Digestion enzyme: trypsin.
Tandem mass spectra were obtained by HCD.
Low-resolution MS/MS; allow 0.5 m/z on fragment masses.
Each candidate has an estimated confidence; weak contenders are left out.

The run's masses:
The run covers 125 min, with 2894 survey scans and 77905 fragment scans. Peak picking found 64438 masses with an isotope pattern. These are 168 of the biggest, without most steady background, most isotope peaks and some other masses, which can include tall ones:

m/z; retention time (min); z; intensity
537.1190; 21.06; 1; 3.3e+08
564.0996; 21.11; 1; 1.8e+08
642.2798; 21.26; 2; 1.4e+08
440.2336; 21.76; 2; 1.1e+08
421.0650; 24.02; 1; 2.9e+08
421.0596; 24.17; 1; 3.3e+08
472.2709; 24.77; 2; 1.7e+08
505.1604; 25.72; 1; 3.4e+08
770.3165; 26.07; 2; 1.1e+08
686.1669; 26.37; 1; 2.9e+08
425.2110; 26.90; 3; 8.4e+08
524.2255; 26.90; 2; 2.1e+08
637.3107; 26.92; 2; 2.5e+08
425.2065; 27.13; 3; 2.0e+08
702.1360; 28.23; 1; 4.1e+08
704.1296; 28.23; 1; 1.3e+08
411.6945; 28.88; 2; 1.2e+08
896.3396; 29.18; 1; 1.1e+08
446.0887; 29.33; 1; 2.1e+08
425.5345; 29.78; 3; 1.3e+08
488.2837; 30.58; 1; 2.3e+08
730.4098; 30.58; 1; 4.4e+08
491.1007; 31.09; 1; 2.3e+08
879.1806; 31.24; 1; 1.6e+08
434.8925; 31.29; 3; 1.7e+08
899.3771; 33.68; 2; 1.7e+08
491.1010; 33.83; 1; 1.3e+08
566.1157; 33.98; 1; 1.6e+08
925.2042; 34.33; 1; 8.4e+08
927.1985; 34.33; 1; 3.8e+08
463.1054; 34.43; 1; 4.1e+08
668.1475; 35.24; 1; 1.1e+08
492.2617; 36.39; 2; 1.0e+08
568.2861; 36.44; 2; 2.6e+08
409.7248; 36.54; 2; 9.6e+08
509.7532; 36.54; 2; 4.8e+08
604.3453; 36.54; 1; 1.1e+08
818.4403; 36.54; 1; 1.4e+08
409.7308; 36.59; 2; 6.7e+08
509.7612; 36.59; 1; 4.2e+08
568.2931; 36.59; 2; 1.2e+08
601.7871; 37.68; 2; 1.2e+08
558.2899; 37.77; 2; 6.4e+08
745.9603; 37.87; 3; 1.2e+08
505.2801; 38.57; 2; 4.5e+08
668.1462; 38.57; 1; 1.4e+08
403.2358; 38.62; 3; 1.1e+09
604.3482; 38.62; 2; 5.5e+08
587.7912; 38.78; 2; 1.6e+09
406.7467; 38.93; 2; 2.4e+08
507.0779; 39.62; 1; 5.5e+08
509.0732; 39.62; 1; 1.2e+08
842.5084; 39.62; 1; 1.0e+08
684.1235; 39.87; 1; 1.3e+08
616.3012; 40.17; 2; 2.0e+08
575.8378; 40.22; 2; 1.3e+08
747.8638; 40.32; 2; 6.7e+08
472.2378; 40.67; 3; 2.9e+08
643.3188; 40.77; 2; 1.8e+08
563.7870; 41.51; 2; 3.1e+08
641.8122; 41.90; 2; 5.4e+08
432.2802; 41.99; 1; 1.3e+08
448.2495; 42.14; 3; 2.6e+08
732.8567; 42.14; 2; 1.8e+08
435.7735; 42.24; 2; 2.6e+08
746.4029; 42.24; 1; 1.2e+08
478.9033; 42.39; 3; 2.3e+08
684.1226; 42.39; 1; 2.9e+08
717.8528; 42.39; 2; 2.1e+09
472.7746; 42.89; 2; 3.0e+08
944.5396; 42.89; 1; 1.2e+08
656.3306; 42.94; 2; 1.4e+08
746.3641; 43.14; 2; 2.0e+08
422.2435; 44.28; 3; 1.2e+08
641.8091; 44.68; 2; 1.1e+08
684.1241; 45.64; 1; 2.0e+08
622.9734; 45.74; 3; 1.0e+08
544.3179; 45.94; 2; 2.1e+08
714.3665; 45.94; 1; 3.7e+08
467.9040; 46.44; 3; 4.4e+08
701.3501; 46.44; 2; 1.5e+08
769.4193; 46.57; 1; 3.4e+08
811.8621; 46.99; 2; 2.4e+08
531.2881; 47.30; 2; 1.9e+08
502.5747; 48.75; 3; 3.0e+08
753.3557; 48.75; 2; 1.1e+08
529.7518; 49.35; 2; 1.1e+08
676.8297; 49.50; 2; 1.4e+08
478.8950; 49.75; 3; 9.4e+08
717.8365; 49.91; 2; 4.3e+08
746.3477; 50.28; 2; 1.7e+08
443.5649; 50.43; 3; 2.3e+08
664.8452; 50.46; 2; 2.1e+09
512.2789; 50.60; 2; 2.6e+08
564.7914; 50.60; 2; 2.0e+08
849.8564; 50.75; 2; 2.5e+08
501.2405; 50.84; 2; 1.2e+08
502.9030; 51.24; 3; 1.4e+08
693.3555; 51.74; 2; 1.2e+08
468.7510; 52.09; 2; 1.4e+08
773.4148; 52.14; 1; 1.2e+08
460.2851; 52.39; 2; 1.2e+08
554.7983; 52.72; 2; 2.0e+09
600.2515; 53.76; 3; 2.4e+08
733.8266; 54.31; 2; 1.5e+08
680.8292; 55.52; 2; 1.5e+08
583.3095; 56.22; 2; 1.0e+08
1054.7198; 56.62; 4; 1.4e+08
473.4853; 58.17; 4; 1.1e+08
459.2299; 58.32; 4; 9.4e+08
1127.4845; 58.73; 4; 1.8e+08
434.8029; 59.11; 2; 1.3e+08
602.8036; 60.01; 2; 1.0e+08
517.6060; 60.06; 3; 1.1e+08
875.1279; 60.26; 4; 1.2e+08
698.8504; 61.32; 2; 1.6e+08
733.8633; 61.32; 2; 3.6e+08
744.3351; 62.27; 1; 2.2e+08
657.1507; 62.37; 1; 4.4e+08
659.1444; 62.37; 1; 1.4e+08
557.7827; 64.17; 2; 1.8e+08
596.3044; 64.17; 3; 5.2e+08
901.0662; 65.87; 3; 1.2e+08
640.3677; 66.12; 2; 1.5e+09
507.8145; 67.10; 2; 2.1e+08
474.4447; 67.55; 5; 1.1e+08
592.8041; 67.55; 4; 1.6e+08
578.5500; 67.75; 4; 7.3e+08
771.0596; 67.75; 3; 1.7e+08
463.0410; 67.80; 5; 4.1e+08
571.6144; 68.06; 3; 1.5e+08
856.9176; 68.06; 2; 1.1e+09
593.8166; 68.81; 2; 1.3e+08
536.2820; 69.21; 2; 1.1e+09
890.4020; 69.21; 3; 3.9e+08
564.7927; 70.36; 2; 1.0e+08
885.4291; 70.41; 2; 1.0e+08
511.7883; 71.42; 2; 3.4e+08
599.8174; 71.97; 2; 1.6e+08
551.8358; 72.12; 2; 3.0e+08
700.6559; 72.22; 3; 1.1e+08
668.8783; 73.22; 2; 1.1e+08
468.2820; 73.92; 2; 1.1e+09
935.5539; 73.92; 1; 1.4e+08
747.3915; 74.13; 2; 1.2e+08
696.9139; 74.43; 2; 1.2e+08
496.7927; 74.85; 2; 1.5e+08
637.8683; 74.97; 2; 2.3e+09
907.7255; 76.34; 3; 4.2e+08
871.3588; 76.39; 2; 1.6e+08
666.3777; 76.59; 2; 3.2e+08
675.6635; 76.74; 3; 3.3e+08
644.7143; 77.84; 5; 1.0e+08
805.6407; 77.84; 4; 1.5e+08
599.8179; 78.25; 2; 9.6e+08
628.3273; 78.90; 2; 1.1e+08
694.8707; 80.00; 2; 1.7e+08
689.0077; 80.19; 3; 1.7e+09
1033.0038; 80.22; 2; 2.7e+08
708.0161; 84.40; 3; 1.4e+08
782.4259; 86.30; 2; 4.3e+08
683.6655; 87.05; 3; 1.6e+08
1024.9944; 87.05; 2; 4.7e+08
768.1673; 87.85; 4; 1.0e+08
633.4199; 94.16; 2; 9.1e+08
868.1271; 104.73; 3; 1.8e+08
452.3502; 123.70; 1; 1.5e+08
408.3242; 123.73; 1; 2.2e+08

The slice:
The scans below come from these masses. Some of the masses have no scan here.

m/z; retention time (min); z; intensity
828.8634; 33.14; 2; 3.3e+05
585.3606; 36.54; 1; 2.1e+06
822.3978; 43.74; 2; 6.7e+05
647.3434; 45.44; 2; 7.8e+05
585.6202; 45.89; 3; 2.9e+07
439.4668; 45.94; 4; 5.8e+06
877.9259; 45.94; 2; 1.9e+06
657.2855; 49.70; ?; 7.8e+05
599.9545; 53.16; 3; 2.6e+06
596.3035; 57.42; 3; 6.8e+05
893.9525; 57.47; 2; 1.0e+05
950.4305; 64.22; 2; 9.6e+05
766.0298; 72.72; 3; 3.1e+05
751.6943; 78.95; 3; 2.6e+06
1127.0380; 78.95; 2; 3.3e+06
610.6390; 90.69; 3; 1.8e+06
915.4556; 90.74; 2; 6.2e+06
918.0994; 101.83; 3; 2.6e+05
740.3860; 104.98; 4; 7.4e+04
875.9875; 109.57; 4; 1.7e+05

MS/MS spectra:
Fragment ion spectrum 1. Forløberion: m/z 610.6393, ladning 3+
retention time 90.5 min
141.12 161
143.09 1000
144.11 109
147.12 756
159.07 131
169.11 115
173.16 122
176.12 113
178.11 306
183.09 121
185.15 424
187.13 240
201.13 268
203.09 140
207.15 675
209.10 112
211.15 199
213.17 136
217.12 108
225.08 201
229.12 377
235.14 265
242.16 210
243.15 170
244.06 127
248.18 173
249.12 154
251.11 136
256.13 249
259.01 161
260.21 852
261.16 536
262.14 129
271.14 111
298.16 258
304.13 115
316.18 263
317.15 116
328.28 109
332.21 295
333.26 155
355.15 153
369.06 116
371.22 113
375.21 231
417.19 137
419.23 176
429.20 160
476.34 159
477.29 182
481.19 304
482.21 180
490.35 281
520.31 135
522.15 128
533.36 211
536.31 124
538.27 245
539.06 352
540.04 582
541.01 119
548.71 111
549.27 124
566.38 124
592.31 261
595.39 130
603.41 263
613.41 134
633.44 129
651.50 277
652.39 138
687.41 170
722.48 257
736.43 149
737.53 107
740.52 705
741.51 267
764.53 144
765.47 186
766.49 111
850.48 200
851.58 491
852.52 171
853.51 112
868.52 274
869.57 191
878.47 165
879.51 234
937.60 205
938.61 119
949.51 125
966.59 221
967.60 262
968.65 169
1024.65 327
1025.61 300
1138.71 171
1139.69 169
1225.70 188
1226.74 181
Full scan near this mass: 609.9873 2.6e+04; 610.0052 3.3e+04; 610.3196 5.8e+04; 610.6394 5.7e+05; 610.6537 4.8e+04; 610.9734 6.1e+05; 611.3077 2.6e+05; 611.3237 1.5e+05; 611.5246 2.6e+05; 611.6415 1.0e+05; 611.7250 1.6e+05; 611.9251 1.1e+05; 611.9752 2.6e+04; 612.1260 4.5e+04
Call: [Carbamyl]-VLNSFSDGVQHLDDLK
P(correct): 0.90
Close rivals: n/a
Peak identities: b1+ (143.09), y1+ (147.12), y2+ (260.21), y3+ (375.21), y4+ (490.35), y5+ (603.41), y12++ (687.41), y6+ (740.52), y6+ isotope (741.51), y7-H2O+ (850.48), y7+ (868.52), y7+ isotope (869.57), y8+ (967.60), y8+ isotope (968.65), y9+ (1024.65)

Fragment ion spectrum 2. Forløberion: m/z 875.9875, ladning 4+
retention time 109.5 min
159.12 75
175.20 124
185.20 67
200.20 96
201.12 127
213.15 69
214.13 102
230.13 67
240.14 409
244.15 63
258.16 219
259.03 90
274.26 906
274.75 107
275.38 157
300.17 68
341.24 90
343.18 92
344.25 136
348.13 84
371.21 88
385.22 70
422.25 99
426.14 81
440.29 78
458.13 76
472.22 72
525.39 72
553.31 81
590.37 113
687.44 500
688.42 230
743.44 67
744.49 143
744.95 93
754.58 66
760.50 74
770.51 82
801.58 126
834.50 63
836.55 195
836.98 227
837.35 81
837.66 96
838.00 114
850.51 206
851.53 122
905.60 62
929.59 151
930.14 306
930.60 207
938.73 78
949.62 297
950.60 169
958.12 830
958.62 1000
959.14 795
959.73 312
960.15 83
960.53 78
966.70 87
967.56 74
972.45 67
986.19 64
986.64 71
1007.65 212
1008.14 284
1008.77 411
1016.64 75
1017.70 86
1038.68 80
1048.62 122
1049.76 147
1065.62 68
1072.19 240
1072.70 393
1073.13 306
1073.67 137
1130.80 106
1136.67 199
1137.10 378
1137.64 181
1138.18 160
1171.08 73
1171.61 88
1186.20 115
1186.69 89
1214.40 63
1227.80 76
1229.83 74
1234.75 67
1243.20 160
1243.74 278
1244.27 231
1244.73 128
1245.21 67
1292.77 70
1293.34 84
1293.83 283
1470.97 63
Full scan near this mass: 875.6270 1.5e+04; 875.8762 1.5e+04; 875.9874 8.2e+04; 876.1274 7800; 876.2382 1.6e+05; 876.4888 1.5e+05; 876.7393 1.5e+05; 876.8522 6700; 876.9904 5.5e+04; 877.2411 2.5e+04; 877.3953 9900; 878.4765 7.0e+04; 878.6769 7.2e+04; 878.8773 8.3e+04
Call: ASVISLFAKVNVEEVGGEALGRLLVVYPWTQR
P(correct): 0.50
Close rivals: ASVLSLFAKVNVEEVGGEALGRLLVVYPWTQR 0.50
Peak identities (top candidate): y1+ (175.20), a3+ (230.13), b3-H2O+ (240.14), b3+ (258.16), y5++ (344.25), b4+ (371.21), b5-H2O+ (440.29), b5+ (458.13), b6-H2O+ (553.31), y4+ (590.37), y5+ (687.44), y5+ isotope (688.42), b14++ or y12++ (744.49), y14++ (836.55), y6+ (850.51), y6+ isotope (851.53), y16++ (929.59), y7+ (949.62), y7+ isotope (950.60), y17++ (958.12), y18++ or b20++ (1007.65), b10+ (1016.64), y8+ (1048.62), y19++ (1072.19), b11+ (1130.80), y20++ (1137.10), y21++ (1186.20), b12+ (1229.83), y22++ (1243.20), y23++ (1292.77)

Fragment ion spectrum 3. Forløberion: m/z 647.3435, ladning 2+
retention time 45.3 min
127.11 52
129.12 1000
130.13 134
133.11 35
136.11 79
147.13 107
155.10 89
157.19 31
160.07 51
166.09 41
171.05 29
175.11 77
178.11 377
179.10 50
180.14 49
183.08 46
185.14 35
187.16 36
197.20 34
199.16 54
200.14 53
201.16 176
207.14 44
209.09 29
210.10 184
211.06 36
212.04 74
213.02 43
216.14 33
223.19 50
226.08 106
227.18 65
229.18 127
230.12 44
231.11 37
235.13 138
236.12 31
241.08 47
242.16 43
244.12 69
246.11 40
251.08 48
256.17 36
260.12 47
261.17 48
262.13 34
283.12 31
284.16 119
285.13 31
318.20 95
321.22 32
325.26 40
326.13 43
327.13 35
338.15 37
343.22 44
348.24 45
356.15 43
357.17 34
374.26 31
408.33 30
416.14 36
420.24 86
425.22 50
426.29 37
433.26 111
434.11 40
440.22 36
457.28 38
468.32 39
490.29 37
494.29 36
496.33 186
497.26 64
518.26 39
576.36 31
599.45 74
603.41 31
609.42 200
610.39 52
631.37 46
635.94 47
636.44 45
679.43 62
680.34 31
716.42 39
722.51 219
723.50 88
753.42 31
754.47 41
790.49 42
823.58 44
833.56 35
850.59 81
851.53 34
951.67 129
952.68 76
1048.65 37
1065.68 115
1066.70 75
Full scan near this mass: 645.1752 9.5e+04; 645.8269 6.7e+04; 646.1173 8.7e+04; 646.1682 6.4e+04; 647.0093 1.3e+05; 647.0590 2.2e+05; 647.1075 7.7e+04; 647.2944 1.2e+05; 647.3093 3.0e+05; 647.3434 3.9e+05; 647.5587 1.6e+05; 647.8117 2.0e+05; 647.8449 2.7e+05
Call: VENTQLIASYR
P(correct): 0.99
Close rivals: n/a
Peak identities: immonium Y (136.11), y1-H2O+ (157.19), y1+ (175.11), a2+ (201.16), b2+ (229.18), y2-NH3+ (321.22), b3-H2O+ (325.26), b3-NH3+ (326.13), b3+ (343.22), y3+ (425.22), y4+ (496.33), y4+ isotope (497.26), y5+ (609.42), y5+ isotope (610.39), y6+ (722.51), y6+ isotope (723.50), y7-NH3+ (833.56), y7+ (850.59), y8+ (951.67), y8+ isotope (952.68), y9-NH3+ (1048.65), y9+ (1065.68), y9+ isotope (1066.70)

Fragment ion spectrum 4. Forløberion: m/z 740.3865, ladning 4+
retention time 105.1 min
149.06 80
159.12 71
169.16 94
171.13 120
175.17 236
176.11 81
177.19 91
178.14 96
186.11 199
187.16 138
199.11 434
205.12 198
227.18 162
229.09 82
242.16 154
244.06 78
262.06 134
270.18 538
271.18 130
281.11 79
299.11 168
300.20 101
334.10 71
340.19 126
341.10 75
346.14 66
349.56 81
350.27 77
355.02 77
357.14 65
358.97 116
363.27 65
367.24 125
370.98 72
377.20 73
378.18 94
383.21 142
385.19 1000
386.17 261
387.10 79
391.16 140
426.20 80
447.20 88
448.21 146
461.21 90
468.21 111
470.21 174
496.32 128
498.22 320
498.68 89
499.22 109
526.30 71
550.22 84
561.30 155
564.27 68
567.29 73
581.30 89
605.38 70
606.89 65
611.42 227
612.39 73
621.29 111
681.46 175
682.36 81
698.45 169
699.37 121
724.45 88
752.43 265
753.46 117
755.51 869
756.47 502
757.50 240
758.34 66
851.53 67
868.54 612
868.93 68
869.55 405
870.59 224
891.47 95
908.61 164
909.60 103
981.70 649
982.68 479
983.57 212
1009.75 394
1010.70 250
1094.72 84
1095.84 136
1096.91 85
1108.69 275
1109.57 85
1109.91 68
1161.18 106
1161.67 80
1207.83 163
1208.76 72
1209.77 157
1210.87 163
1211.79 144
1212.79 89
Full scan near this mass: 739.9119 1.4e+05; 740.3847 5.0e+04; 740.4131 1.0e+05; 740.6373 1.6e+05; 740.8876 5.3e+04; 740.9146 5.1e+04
Call: FGGEFTPE[Carbamidomethyl]LQANFQKVVTGVANALAHR
P(correct): 0.30
Close rivals: FGGEFTPELQANFQK[Carbamidomethyl]VVTGVANALAHR 0.20; [Carbamidomethyl]-FGGEFTPELQANFQKVVTGVANALAHR 0.15; another sequence or form 0.35
Peak identities (top candidate): y1+ (175.17), a2+ (177.19), b2+ (205.12), b3-H2O+ (244.06), a4+ (363.27), y3+ (383.21), b4+ (391.16), y4+ (496.32), y5+ (567.29), b6-H2O+ (621.29), y6+ (681.46), y6+ isotope (682.36), y7+ (752.43), y7+ isotope (753.46), y8+ (851.53), y9+ (908.61), y9+ isotope (909.60), y10+ (1009.75), y10+ isotope (1010.70), y11+ (1108.69), y11+ isotope (1109.57), y12+ (1207.83), y12+ isotope (1208.76)

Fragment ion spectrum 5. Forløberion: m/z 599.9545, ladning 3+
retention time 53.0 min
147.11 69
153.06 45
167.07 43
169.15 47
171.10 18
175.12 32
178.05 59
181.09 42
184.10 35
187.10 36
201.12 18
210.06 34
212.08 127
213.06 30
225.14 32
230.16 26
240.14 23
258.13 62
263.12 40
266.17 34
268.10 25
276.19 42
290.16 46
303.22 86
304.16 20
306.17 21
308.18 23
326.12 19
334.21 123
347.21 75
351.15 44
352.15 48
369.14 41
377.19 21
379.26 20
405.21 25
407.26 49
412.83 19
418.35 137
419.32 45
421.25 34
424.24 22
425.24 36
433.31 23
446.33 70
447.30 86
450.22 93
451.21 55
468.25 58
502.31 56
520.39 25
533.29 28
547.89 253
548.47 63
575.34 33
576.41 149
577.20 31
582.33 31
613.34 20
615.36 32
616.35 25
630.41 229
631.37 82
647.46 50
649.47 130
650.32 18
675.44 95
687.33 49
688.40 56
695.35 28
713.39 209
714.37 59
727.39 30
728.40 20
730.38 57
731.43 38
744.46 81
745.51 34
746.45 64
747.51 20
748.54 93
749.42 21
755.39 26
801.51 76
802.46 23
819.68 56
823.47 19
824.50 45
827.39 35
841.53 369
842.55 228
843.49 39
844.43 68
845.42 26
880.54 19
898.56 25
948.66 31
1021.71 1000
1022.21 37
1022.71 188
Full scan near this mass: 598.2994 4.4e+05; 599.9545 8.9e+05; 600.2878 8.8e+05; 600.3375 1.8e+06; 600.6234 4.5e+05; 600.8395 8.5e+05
Call: [Carbamyl]-HSTVFDNLPNPDDRK
P(correct): 0.90
Close rivals: n/a
Peak identities: y1+ (147.11), b1+ (181.09), a2+ (240.14), b2+ (268.10), y2+ (303.22), b3+ (369.14), y3+ (418.35), y3+ isotope (419.32), y7++ (421.25), b4-H2O+ (450.22), b4+ (468.25), y4+ (533.29), b5+ (615.36), y5+ (630.41), y5+ isotope (631.37), b6-NH3+ (713.39), b6-NH3+ isotope (714.37), b6+ (730.38), y6+ (744.46), y6+ isotope (745.51), b13++ (748.54), y7+ (841.53), y7+ isotope (842.55), b7+ (844.43), b7+ isotope (845.42)

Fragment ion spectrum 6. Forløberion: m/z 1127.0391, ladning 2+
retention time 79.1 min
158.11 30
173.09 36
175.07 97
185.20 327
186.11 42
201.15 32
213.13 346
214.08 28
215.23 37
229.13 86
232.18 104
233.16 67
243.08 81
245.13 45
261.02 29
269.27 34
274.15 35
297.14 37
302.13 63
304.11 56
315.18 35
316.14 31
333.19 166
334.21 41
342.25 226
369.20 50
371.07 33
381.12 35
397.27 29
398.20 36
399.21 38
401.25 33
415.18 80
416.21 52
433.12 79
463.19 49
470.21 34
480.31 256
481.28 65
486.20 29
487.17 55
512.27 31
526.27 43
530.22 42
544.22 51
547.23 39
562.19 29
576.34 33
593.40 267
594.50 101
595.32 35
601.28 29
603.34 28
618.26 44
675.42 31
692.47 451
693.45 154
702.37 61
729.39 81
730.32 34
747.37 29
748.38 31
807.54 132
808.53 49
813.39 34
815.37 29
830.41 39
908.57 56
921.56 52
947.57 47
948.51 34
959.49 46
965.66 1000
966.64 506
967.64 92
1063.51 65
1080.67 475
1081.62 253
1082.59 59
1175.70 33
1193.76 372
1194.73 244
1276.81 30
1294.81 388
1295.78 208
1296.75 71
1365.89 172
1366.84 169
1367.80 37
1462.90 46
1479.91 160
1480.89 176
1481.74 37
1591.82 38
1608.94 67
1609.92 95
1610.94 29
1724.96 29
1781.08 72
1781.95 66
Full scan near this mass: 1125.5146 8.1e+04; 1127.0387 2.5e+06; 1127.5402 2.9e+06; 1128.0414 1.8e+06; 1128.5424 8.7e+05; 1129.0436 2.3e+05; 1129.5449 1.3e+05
Call: IVEMGDENATLDGTDVLFTGR
P(correct): 0.99
Close rivals: n/a
Peak identities: y1-NH3+ (158.11), y1+ (175.07), a2+ (185.20), b2+ (213.13), y2-NH3+ (215.23), y2+ (232.18), y3-H2O+ (315.18), y3+ (333.19), b3+ (342.25), y4-NH3+ (463.19), y4+ (480.31), y4+ isotope (481.28), b5-H2O+ (512.27), b5+ (530.22), y5-NH3+ (576.34), y5+ (593.40), y5+ isotope (594.50), y6-NH3+ (675.42), y6+ (692.47), y6+ isotope (693.45), y7+ (807.54), y7+ isotope (808.53), y8+ (908.57), b9+ (959.49), y9+ (965.66), y9+ isotope (966.64), y10-NH3+ (1063.51), y10+ (1080.67), y10+ isotope (1081.62), y11-H2O+ (1175.70), y11+ (1193.76), y11+ isotope (1194.73), y12-H2O+ (1276.81), y12+ (1294.81), y12+ isotope (1295.78), y13+ (1365.89), y13+ isotope (1366.84), y14+ (1479.91), y14+ isotope (1480.89), y15-NH3+ (1591.82), y15+ (1608.94), y17+ (1781.08), y17+ isotope (1781.95)

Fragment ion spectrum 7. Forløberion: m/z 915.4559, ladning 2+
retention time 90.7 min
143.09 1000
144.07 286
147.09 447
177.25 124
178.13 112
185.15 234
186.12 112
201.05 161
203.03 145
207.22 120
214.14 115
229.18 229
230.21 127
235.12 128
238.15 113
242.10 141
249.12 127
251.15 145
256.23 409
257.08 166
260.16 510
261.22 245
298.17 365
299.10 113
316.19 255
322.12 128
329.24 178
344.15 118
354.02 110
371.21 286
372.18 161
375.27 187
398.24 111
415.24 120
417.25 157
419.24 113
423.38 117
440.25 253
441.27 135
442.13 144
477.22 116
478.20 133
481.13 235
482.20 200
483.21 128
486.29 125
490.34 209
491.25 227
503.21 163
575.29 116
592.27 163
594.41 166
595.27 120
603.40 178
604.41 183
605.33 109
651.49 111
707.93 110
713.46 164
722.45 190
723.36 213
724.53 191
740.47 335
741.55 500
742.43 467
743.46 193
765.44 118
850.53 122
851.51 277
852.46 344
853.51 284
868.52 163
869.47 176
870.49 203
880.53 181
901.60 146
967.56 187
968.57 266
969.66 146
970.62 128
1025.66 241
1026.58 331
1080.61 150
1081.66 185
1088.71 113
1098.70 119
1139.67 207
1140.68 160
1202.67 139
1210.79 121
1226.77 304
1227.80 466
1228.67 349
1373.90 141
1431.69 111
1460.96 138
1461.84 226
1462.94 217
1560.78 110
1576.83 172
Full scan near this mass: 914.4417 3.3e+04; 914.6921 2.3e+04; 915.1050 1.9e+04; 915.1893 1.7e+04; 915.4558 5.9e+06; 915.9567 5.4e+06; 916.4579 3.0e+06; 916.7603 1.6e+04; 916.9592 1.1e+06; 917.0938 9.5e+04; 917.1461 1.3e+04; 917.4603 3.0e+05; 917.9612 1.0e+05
Same neutral mass as scan 1, in a different charge state and at about the same time. Recurring here: that scan's y1+, y2+, y3+, y4+, y5+, y6+, y7+ and y8+.
Call: [Carbamyl]-VLNSFSDGVQHLDDLK
P(correct): 0.90
Close rivals: n/a
Peak identities: b1+ (143.09), y1+ (147.09), b2-H2O+ (238.15), b2+ (256.23), y2+ (260.16), y3+ (375.27), b4-NH3+ (440.25), y4+ (490.34), y5+ (603.40), b5+ (604.41), y6+ (740.47), y7-H2O+ (850.53), y7-NH3+ (851.51), y7+ (868.52), y8+ (967.56), y10+ (1139.67), y10+ isotope (1140.68), y11+ (1226.77), b11+ (1227.80), b11+ isotope (1228.67), y12+ (1373.90)

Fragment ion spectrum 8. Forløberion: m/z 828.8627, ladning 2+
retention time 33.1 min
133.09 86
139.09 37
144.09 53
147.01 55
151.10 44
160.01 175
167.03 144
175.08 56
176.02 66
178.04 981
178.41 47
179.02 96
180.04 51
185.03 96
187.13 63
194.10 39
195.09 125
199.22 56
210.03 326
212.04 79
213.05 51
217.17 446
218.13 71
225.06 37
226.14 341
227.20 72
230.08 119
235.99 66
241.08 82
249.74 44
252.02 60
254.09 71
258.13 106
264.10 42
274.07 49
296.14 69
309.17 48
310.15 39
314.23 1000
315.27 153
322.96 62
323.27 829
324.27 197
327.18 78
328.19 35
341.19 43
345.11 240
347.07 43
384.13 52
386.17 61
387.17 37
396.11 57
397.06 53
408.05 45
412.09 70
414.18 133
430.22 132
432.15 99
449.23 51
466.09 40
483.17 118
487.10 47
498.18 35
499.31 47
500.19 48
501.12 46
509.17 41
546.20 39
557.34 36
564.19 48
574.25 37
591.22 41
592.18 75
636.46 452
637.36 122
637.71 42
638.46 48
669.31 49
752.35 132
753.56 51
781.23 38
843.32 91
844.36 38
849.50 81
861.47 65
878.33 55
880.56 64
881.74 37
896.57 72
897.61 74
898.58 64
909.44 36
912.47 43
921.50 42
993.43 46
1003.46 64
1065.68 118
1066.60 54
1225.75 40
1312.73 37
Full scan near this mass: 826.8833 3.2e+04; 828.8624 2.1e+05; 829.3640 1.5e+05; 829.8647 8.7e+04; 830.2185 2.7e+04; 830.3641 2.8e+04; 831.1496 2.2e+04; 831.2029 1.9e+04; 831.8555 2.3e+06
Call: C[Carbamidomethyl]PSSC[Carbamidomethyl]PATC[Carbamidomethyl]PPKPPT
P(correct): 0.99
Close rivals: n/a
Peak identities: a1+ (133.09), y2-H2O+ (199.22), y2+ (217.17), a2+ (230.08), b2-NH3+ (241.08), b2+ (258.13), y3+ (314.23), b3-H2O+ (327.18), b3+ (345.11), b4-H2O+ (414.18), b4+ (432.15), y8++ (449.23), a5+ (564.19), b5-H2O+ (574.25), b5+ (592.18), y6+ (636.46), y6+ isotope (637.36), b8-H2O+ (843.32), b8-H2O+ isotope (844.36), b8+ (861.47), y8-NH3+ (880.56), y8-NH3+ isotope (881.74), a9+ (993.43), b9-H2O+ (1003.46), y10+ (1065.68), y10+ isotope (1066.60), y12+ (1312.73)

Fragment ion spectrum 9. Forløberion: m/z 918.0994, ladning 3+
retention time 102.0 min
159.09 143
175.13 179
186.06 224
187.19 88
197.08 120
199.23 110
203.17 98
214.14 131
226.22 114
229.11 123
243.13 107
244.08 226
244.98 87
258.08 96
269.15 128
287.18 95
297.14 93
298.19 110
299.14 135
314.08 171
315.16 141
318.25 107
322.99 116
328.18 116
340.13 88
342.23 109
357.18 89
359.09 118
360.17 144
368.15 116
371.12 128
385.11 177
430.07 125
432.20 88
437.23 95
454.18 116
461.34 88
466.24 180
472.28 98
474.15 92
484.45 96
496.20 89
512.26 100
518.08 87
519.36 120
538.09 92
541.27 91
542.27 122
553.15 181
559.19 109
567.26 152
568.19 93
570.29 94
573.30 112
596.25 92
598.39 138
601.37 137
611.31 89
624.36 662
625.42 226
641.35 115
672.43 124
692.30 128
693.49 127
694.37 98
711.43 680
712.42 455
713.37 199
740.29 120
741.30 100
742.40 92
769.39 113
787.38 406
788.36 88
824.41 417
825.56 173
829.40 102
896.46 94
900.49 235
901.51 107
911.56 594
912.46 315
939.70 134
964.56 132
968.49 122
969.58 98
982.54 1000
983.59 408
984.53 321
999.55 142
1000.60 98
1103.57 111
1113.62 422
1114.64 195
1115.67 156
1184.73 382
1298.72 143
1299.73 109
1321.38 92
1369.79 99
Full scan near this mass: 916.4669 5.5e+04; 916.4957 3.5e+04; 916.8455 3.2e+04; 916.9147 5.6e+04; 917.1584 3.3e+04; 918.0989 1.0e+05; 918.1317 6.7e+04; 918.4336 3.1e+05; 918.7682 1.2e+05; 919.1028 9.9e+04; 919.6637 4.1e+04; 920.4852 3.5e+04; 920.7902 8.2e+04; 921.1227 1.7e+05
Call: AGDADELDIVAQNAANAMASLSGTQYR
P(correct): 0.99
Close rivals: n/a
Peak identities: y1+ (175.13), b3+ (244.08), a4+ (287.18), b4-H2O+ (297.14), y3+ (466.24), b6-H2O+ (541.27), b6+ (559.19), y4+ (567.26), y5+ (624.36), y5+ isotope (625.42), b7+ (672.43), b14++ (692.30), y6+ (711.43), b8+ (787.38), b8+ isotope (788.36), y7+ (824.41), y7+ isotope (825.56), b9+ (900.49), b9+ isotope (901.51), y8+ (911.56), y8+ isotope (912.46), y9-H2O+ (964.56), y9+ (982.54), b10+ (999.55), b10+ isotope (1000.60), y10+ (1113.62), y10+ isotope (1114.64), y11+ (1184.73), y12+ (1298.72), y12+ isotope (1299.73), y13+ (1369.79)

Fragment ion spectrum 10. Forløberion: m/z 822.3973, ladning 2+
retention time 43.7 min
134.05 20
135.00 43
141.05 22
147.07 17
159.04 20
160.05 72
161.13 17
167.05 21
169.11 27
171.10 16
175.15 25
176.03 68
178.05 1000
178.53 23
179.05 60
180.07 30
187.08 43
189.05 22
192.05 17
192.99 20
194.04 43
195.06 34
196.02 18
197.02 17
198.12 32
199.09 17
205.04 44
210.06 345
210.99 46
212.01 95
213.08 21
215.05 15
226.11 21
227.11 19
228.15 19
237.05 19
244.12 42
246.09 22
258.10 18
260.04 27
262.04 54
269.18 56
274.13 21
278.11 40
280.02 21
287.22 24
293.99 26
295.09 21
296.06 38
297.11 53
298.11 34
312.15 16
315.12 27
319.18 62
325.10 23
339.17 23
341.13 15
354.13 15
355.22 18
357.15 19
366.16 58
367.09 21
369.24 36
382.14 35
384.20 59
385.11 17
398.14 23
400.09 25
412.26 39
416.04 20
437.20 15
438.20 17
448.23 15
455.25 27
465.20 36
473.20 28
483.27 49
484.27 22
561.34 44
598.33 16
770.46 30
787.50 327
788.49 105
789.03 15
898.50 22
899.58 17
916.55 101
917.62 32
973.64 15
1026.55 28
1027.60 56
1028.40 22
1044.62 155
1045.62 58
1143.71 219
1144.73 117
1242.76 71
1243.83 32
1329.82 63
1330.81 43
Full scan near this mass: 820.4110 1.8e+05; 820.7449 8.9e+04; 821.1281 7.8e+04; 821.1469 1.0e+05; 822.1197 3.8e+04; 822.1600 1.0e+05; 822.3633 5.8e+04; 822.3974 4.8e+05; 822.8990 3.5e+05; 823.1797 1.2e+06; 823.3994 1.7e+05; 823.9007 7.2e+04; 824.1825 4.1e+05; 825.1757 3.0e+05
Call: EGGASVVQEPELEGSR
P(correct): 0.99
Close rivals: n/a
Peak identities: b2-H2O+ (169.11), y1+ (175.15), b2+ (187.08), b3-H2O+ (226.11), b3+ (244.12), a4+ (287.22), y3+ (319.18), b5-H2O+ (384.20), b5-H2O+ isotope (385.11), b6-H2O+ (483.27), y5+ (561.34), y7-NH3+ (770.46), y7+ (787.50), y7+ isotope (788.49), y8-H2O+ (898.50), y8+ (916.55), y8+ isotope (917.62), y9-H2O+ (1026.55), y9-NH3+ (1027.60), y9-NH3+ isotope (1028.40), y9+ (1044.62), y9+ isotope (1045.62), y10+ (1143.71), y10+ isotope (1144.73), y11+ (1242.76), y11+ isotope (1243.83), y12+ (1329.82), y12+ isotope (1330.81)

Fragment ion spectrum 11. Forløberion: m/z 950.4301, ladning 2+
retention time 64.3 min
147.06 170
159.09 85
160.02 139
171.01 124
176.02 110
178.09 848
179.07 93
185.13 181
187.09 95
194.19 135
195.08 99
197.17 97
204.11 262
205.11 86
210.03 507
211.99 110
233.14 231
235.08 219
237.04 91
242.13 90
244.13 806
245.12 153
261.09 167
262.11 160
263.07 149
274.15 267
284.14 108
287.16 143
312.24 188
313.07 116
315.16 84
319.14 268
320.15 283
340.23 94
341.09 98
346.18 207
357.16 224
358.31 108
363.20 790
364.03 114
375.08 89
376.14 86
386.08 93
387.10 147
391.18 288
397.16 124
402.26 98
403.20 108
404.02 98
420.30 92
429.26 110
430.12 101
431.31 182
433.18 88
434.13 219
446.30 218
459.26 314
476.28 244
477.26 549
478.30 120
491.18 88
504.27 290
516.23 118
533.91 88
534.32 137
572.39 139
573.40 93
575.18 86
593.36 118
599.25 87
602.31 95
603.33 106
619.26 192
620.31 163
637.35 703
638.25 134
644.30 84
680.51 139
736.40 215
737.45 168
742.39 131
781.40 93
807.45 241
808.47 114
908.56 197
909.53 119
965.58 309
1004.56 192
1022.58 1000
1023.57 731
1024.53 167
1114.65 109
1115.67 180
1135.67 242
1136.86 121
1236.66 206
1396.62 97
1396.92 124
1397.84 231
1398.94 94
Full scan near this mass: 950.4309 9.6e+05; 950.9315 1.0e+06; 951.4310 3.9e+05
Call: AGDFIC[Carbamidomethyl]TLGGTAVC[Carbamidomethyl]GTDGK
P(correct): 0.99
Close rivals: n/a
Peak identities: y1+ (147.06), y2-NH3+ (187.09), y2+ (204.11), b3+ (244.13), y3+ (319.14), a4+ (363.20), b4+ (391.18), y4-H2O+ (402.26), y4-NH3+ (403.20), y4+ (420.30), y5-H2O+ (459.26), a5+ (476.28), y5+ (477.26), y5+ isotope (478.30), b5+ (504.27), y6-H2O+ or y13++ (619.26), y6+ (637.35), y6+ isotope (638.25), y7+ (736.40), y8+ (807.45), y8+ isotope (808.47), y9+ (908.56), y9+ isotope (909.53), y10+ (965.58), y11+ (1022.58), y11+ isotope (1023.57), y12+ (1135.67), y12+ isotope (1136.86), y13+ (1236.66), y14+ (1396.62)

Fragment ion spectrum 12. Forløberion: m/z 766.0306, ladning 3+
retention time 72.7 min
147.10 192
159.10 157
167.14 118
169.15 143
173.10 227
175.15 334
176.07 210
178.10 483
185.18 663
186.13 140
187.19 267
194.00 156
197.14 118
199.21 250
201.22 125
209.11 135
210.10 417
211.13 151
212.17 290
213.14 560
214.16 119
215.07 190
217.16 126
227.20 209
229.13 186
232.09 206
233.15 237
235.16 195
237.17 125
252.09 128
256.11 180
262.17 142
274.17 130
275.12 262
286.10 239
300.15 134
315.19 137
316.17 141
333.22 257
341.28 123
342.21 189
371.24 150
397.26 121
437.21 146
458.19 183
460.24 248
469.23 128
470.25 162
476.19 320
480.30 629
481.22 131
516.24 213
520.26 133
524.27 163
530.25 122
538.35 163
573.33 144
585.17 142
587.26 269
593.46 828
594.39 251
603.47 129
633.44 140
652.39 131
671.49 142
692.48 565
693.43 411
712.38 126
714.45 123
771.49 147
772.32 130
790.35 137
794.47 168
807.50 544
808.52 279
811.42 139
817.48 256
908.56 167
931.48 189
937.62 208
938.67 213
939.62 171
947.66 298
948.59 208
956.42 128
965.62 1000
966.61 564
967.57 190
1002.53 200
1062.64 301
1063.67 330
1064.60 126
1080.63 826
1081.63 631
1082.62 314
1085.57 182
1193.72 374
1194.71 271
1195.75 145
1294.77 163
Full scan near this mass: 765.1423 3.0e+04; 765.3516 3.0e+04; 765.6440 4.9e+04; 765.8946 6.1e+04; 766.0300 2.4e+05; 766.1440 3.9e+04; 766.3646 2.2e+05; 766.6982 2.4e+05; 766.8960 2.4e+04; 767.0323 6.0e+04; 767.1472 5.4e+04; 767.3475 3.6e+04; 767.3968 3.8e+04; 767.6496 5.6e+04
Call: no peptide assigned

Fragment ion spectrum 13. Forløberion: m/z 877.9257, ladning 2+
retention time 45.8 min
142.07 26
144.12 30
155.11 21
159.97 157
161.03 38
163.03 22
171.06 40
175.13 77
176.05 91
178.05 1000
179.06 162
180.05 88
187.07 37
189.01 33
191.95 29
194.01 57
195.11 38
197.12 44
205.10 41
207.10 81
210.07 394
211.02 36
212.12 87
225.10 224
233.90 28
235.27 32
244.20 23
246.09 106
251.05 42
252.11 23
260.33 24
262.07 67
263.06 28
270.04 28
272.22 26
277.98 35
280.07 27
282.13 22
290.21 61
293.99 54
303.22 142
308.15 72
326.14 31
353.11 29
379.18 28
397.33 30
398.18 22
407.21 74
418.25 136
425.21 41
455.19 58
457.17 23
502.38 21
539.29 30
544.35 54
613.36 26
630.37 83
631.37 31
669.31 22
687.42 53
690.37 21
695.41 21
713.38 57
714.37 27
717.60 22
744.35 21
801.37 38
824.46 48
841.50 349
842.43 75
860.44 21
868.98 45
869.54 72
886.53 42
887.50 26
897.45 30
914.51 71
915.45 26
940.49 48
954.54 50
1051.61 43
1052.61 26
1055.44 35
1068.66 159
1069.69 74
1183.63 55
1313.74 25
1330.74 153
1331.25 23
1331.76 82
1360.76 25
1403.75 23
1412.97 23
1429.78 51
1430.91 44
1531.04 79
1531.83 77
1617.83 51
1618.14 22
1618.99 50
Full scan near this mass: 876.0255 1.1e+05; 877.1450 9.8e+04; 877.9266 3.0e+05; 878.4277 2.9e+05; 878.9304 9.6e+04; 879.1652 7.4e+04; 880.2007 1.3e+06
Relative to scan 5, the neutral mass is about 43.00 Da lighter. The peaks in common include scan 5's y2+, y3+, y5+, y6+ and y7+. Moved by the same mass: that scan's b2+ to 225.10, b3+ to 326.14, b4+ to 425.21, b6+ to 687.42, b7+ to 801.37.
Call: HSTVFDNLPNPDDRK
P(correct): 0.99
Close rivals: n/a
Peak identities: a2+ (197.12), b2-H2O+ (207.10), b2+ (225.10), y2+ (303.22), b3-H2O+ (308.15), b3+ (326.14), a4+ (397.33), b4-H2O+ (407.21), y3+ (418.25), b4+ (425.21), a5+ (544.35), y5-NH3+ (613.36), y5+ (630.37), y5+ isotope (631.37), b6+ (687.42), y6+ (744.35), b7+ (801.37), y7-NH3+ (824.46), y7+ (841.50), y7+ isotope (842.43), b8-NH3+ (897.45), b8+ (914.51), b8+ isotope (915.45), y8+ (954.54), y9-NH3+ (1051.61), y9-NH3+ isotope (1052.61), y9+ (1068.66), y9+ isotope (1069.69), y10+ (1183.63), y11-NH3+ (1313.74), y11+ (1330.74), y12+ (1429.78), y12+ isotope (1430.91), y14+ (1617.83)

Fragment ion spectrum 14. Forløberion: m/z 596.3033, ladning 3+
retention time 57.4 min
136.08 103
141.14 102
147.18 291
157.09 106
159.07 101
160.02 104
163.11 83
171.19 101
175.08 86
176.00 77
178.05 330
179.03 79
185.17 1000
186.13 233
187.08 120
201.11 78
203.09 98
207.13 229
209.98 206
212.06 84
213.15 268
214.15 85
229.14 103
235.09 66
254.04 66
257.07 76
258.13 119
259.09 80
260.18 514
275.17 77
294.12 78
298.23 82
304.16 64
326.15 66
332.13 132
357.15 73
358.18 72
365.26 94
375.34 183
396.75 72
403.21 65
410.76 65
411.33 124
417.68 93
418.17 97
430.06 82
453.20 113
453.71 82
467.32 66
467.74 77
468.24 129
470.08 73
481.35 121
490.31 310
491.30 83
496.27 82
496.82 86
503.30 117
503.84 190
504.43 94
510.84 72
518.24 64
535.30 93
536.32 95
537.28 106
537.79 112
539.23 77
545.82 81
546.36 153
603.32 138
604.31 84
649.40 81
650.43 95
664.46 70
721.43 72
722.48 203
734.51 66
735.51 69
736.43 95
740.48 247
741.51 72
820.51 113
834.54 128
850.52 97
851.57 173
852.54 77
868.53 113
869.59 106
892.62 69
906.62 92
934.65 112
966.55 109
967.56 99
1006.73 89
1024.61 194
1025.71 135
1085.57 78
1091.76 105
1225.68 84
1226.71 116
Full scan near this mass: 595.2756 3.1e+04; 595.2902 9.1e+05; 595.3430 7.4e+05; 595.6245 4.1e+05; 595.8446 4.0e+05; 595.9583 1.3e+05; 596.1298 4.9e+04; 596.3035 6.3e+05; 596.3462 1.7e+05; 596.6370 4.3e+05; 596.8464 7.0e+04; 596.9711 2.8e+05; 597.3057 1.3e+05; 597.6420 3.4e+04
Call: VLDSFSNGVQHLDDLK
P(correct): 0.85
Close rivals: another sequence or form 0.15
Peak identities: y1+ (147.18), a2+ (185.17), b2+ (213.15), y2+ (260.18), y3+ (375.34), b8++ (410.76), y4+ (490.31), y4+ isotope (491.30), y5+ (603.32), b6+ or b12++ (649.40), y13-H2O++ (721.43), y6-H2O+ (722.48), a7+ (735.51), y6+ (740.48), y6+ isotope (741.51), b8+ (820.51), y7-H2O+ (850.52), y7+ (868.53), y9+ (1024.61), y9+ isotope (1025.71), y11+ (1225.68)

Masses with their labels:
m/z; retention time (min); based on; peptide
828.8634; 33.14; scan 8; C[Carbamidomethyl]PSSC[Carbamidomethyl]PATC[Carbamidomethyl]PPKPPT
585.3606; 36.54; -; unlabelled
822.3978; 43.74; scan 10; EGGASVVQEPELEGSR
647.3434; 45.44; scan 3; VENTQLIASYR
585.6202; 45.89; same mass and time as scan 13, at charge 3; HSTVFDNLPNPDDRK
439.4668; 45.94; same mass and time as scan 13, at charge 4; HSTVFDNLPNPDDRK
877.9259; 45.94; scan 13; HSTVFDNLPNPDDRK
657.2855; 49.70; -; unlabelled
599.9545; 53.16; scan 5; [Carbamyl]-HSTVFDNLPNPDDRK
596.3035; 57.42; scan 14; VLDSFSNGVQHLDDLK
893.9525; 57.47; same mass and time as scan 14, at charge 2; VLDSFSNGVQHLDDLK
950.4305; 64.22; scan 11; AGDFIC[Carbamidomethyl]TLGGTAVC[Carbamidomethyl]GTDGK
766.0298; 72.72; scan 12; unlabelled
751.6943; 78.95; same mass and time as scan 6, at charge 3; IVEMGDENATLDGTDVLFTGR
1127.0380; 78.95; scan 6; IVEMGDENATLDGTDVLFTGR
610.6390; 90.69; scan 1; [Carbamyl]-VLNSFSDGVQHLDDLK
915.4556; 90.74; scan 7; [Carbamyl]-VLNSFSDGVQHLDDLK
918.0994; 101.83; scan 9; AGDADELDIVAQNAANAMASLSGTQYR
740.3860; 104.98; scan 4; FGGEFTPE[Carbamidomethyl]LQANFQKVVTGVANALAHR (only a guess)
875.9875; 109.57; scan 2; ASVISLFAKVNVEEVGGEALGRLLVVYPWTQR (I or L uncertain)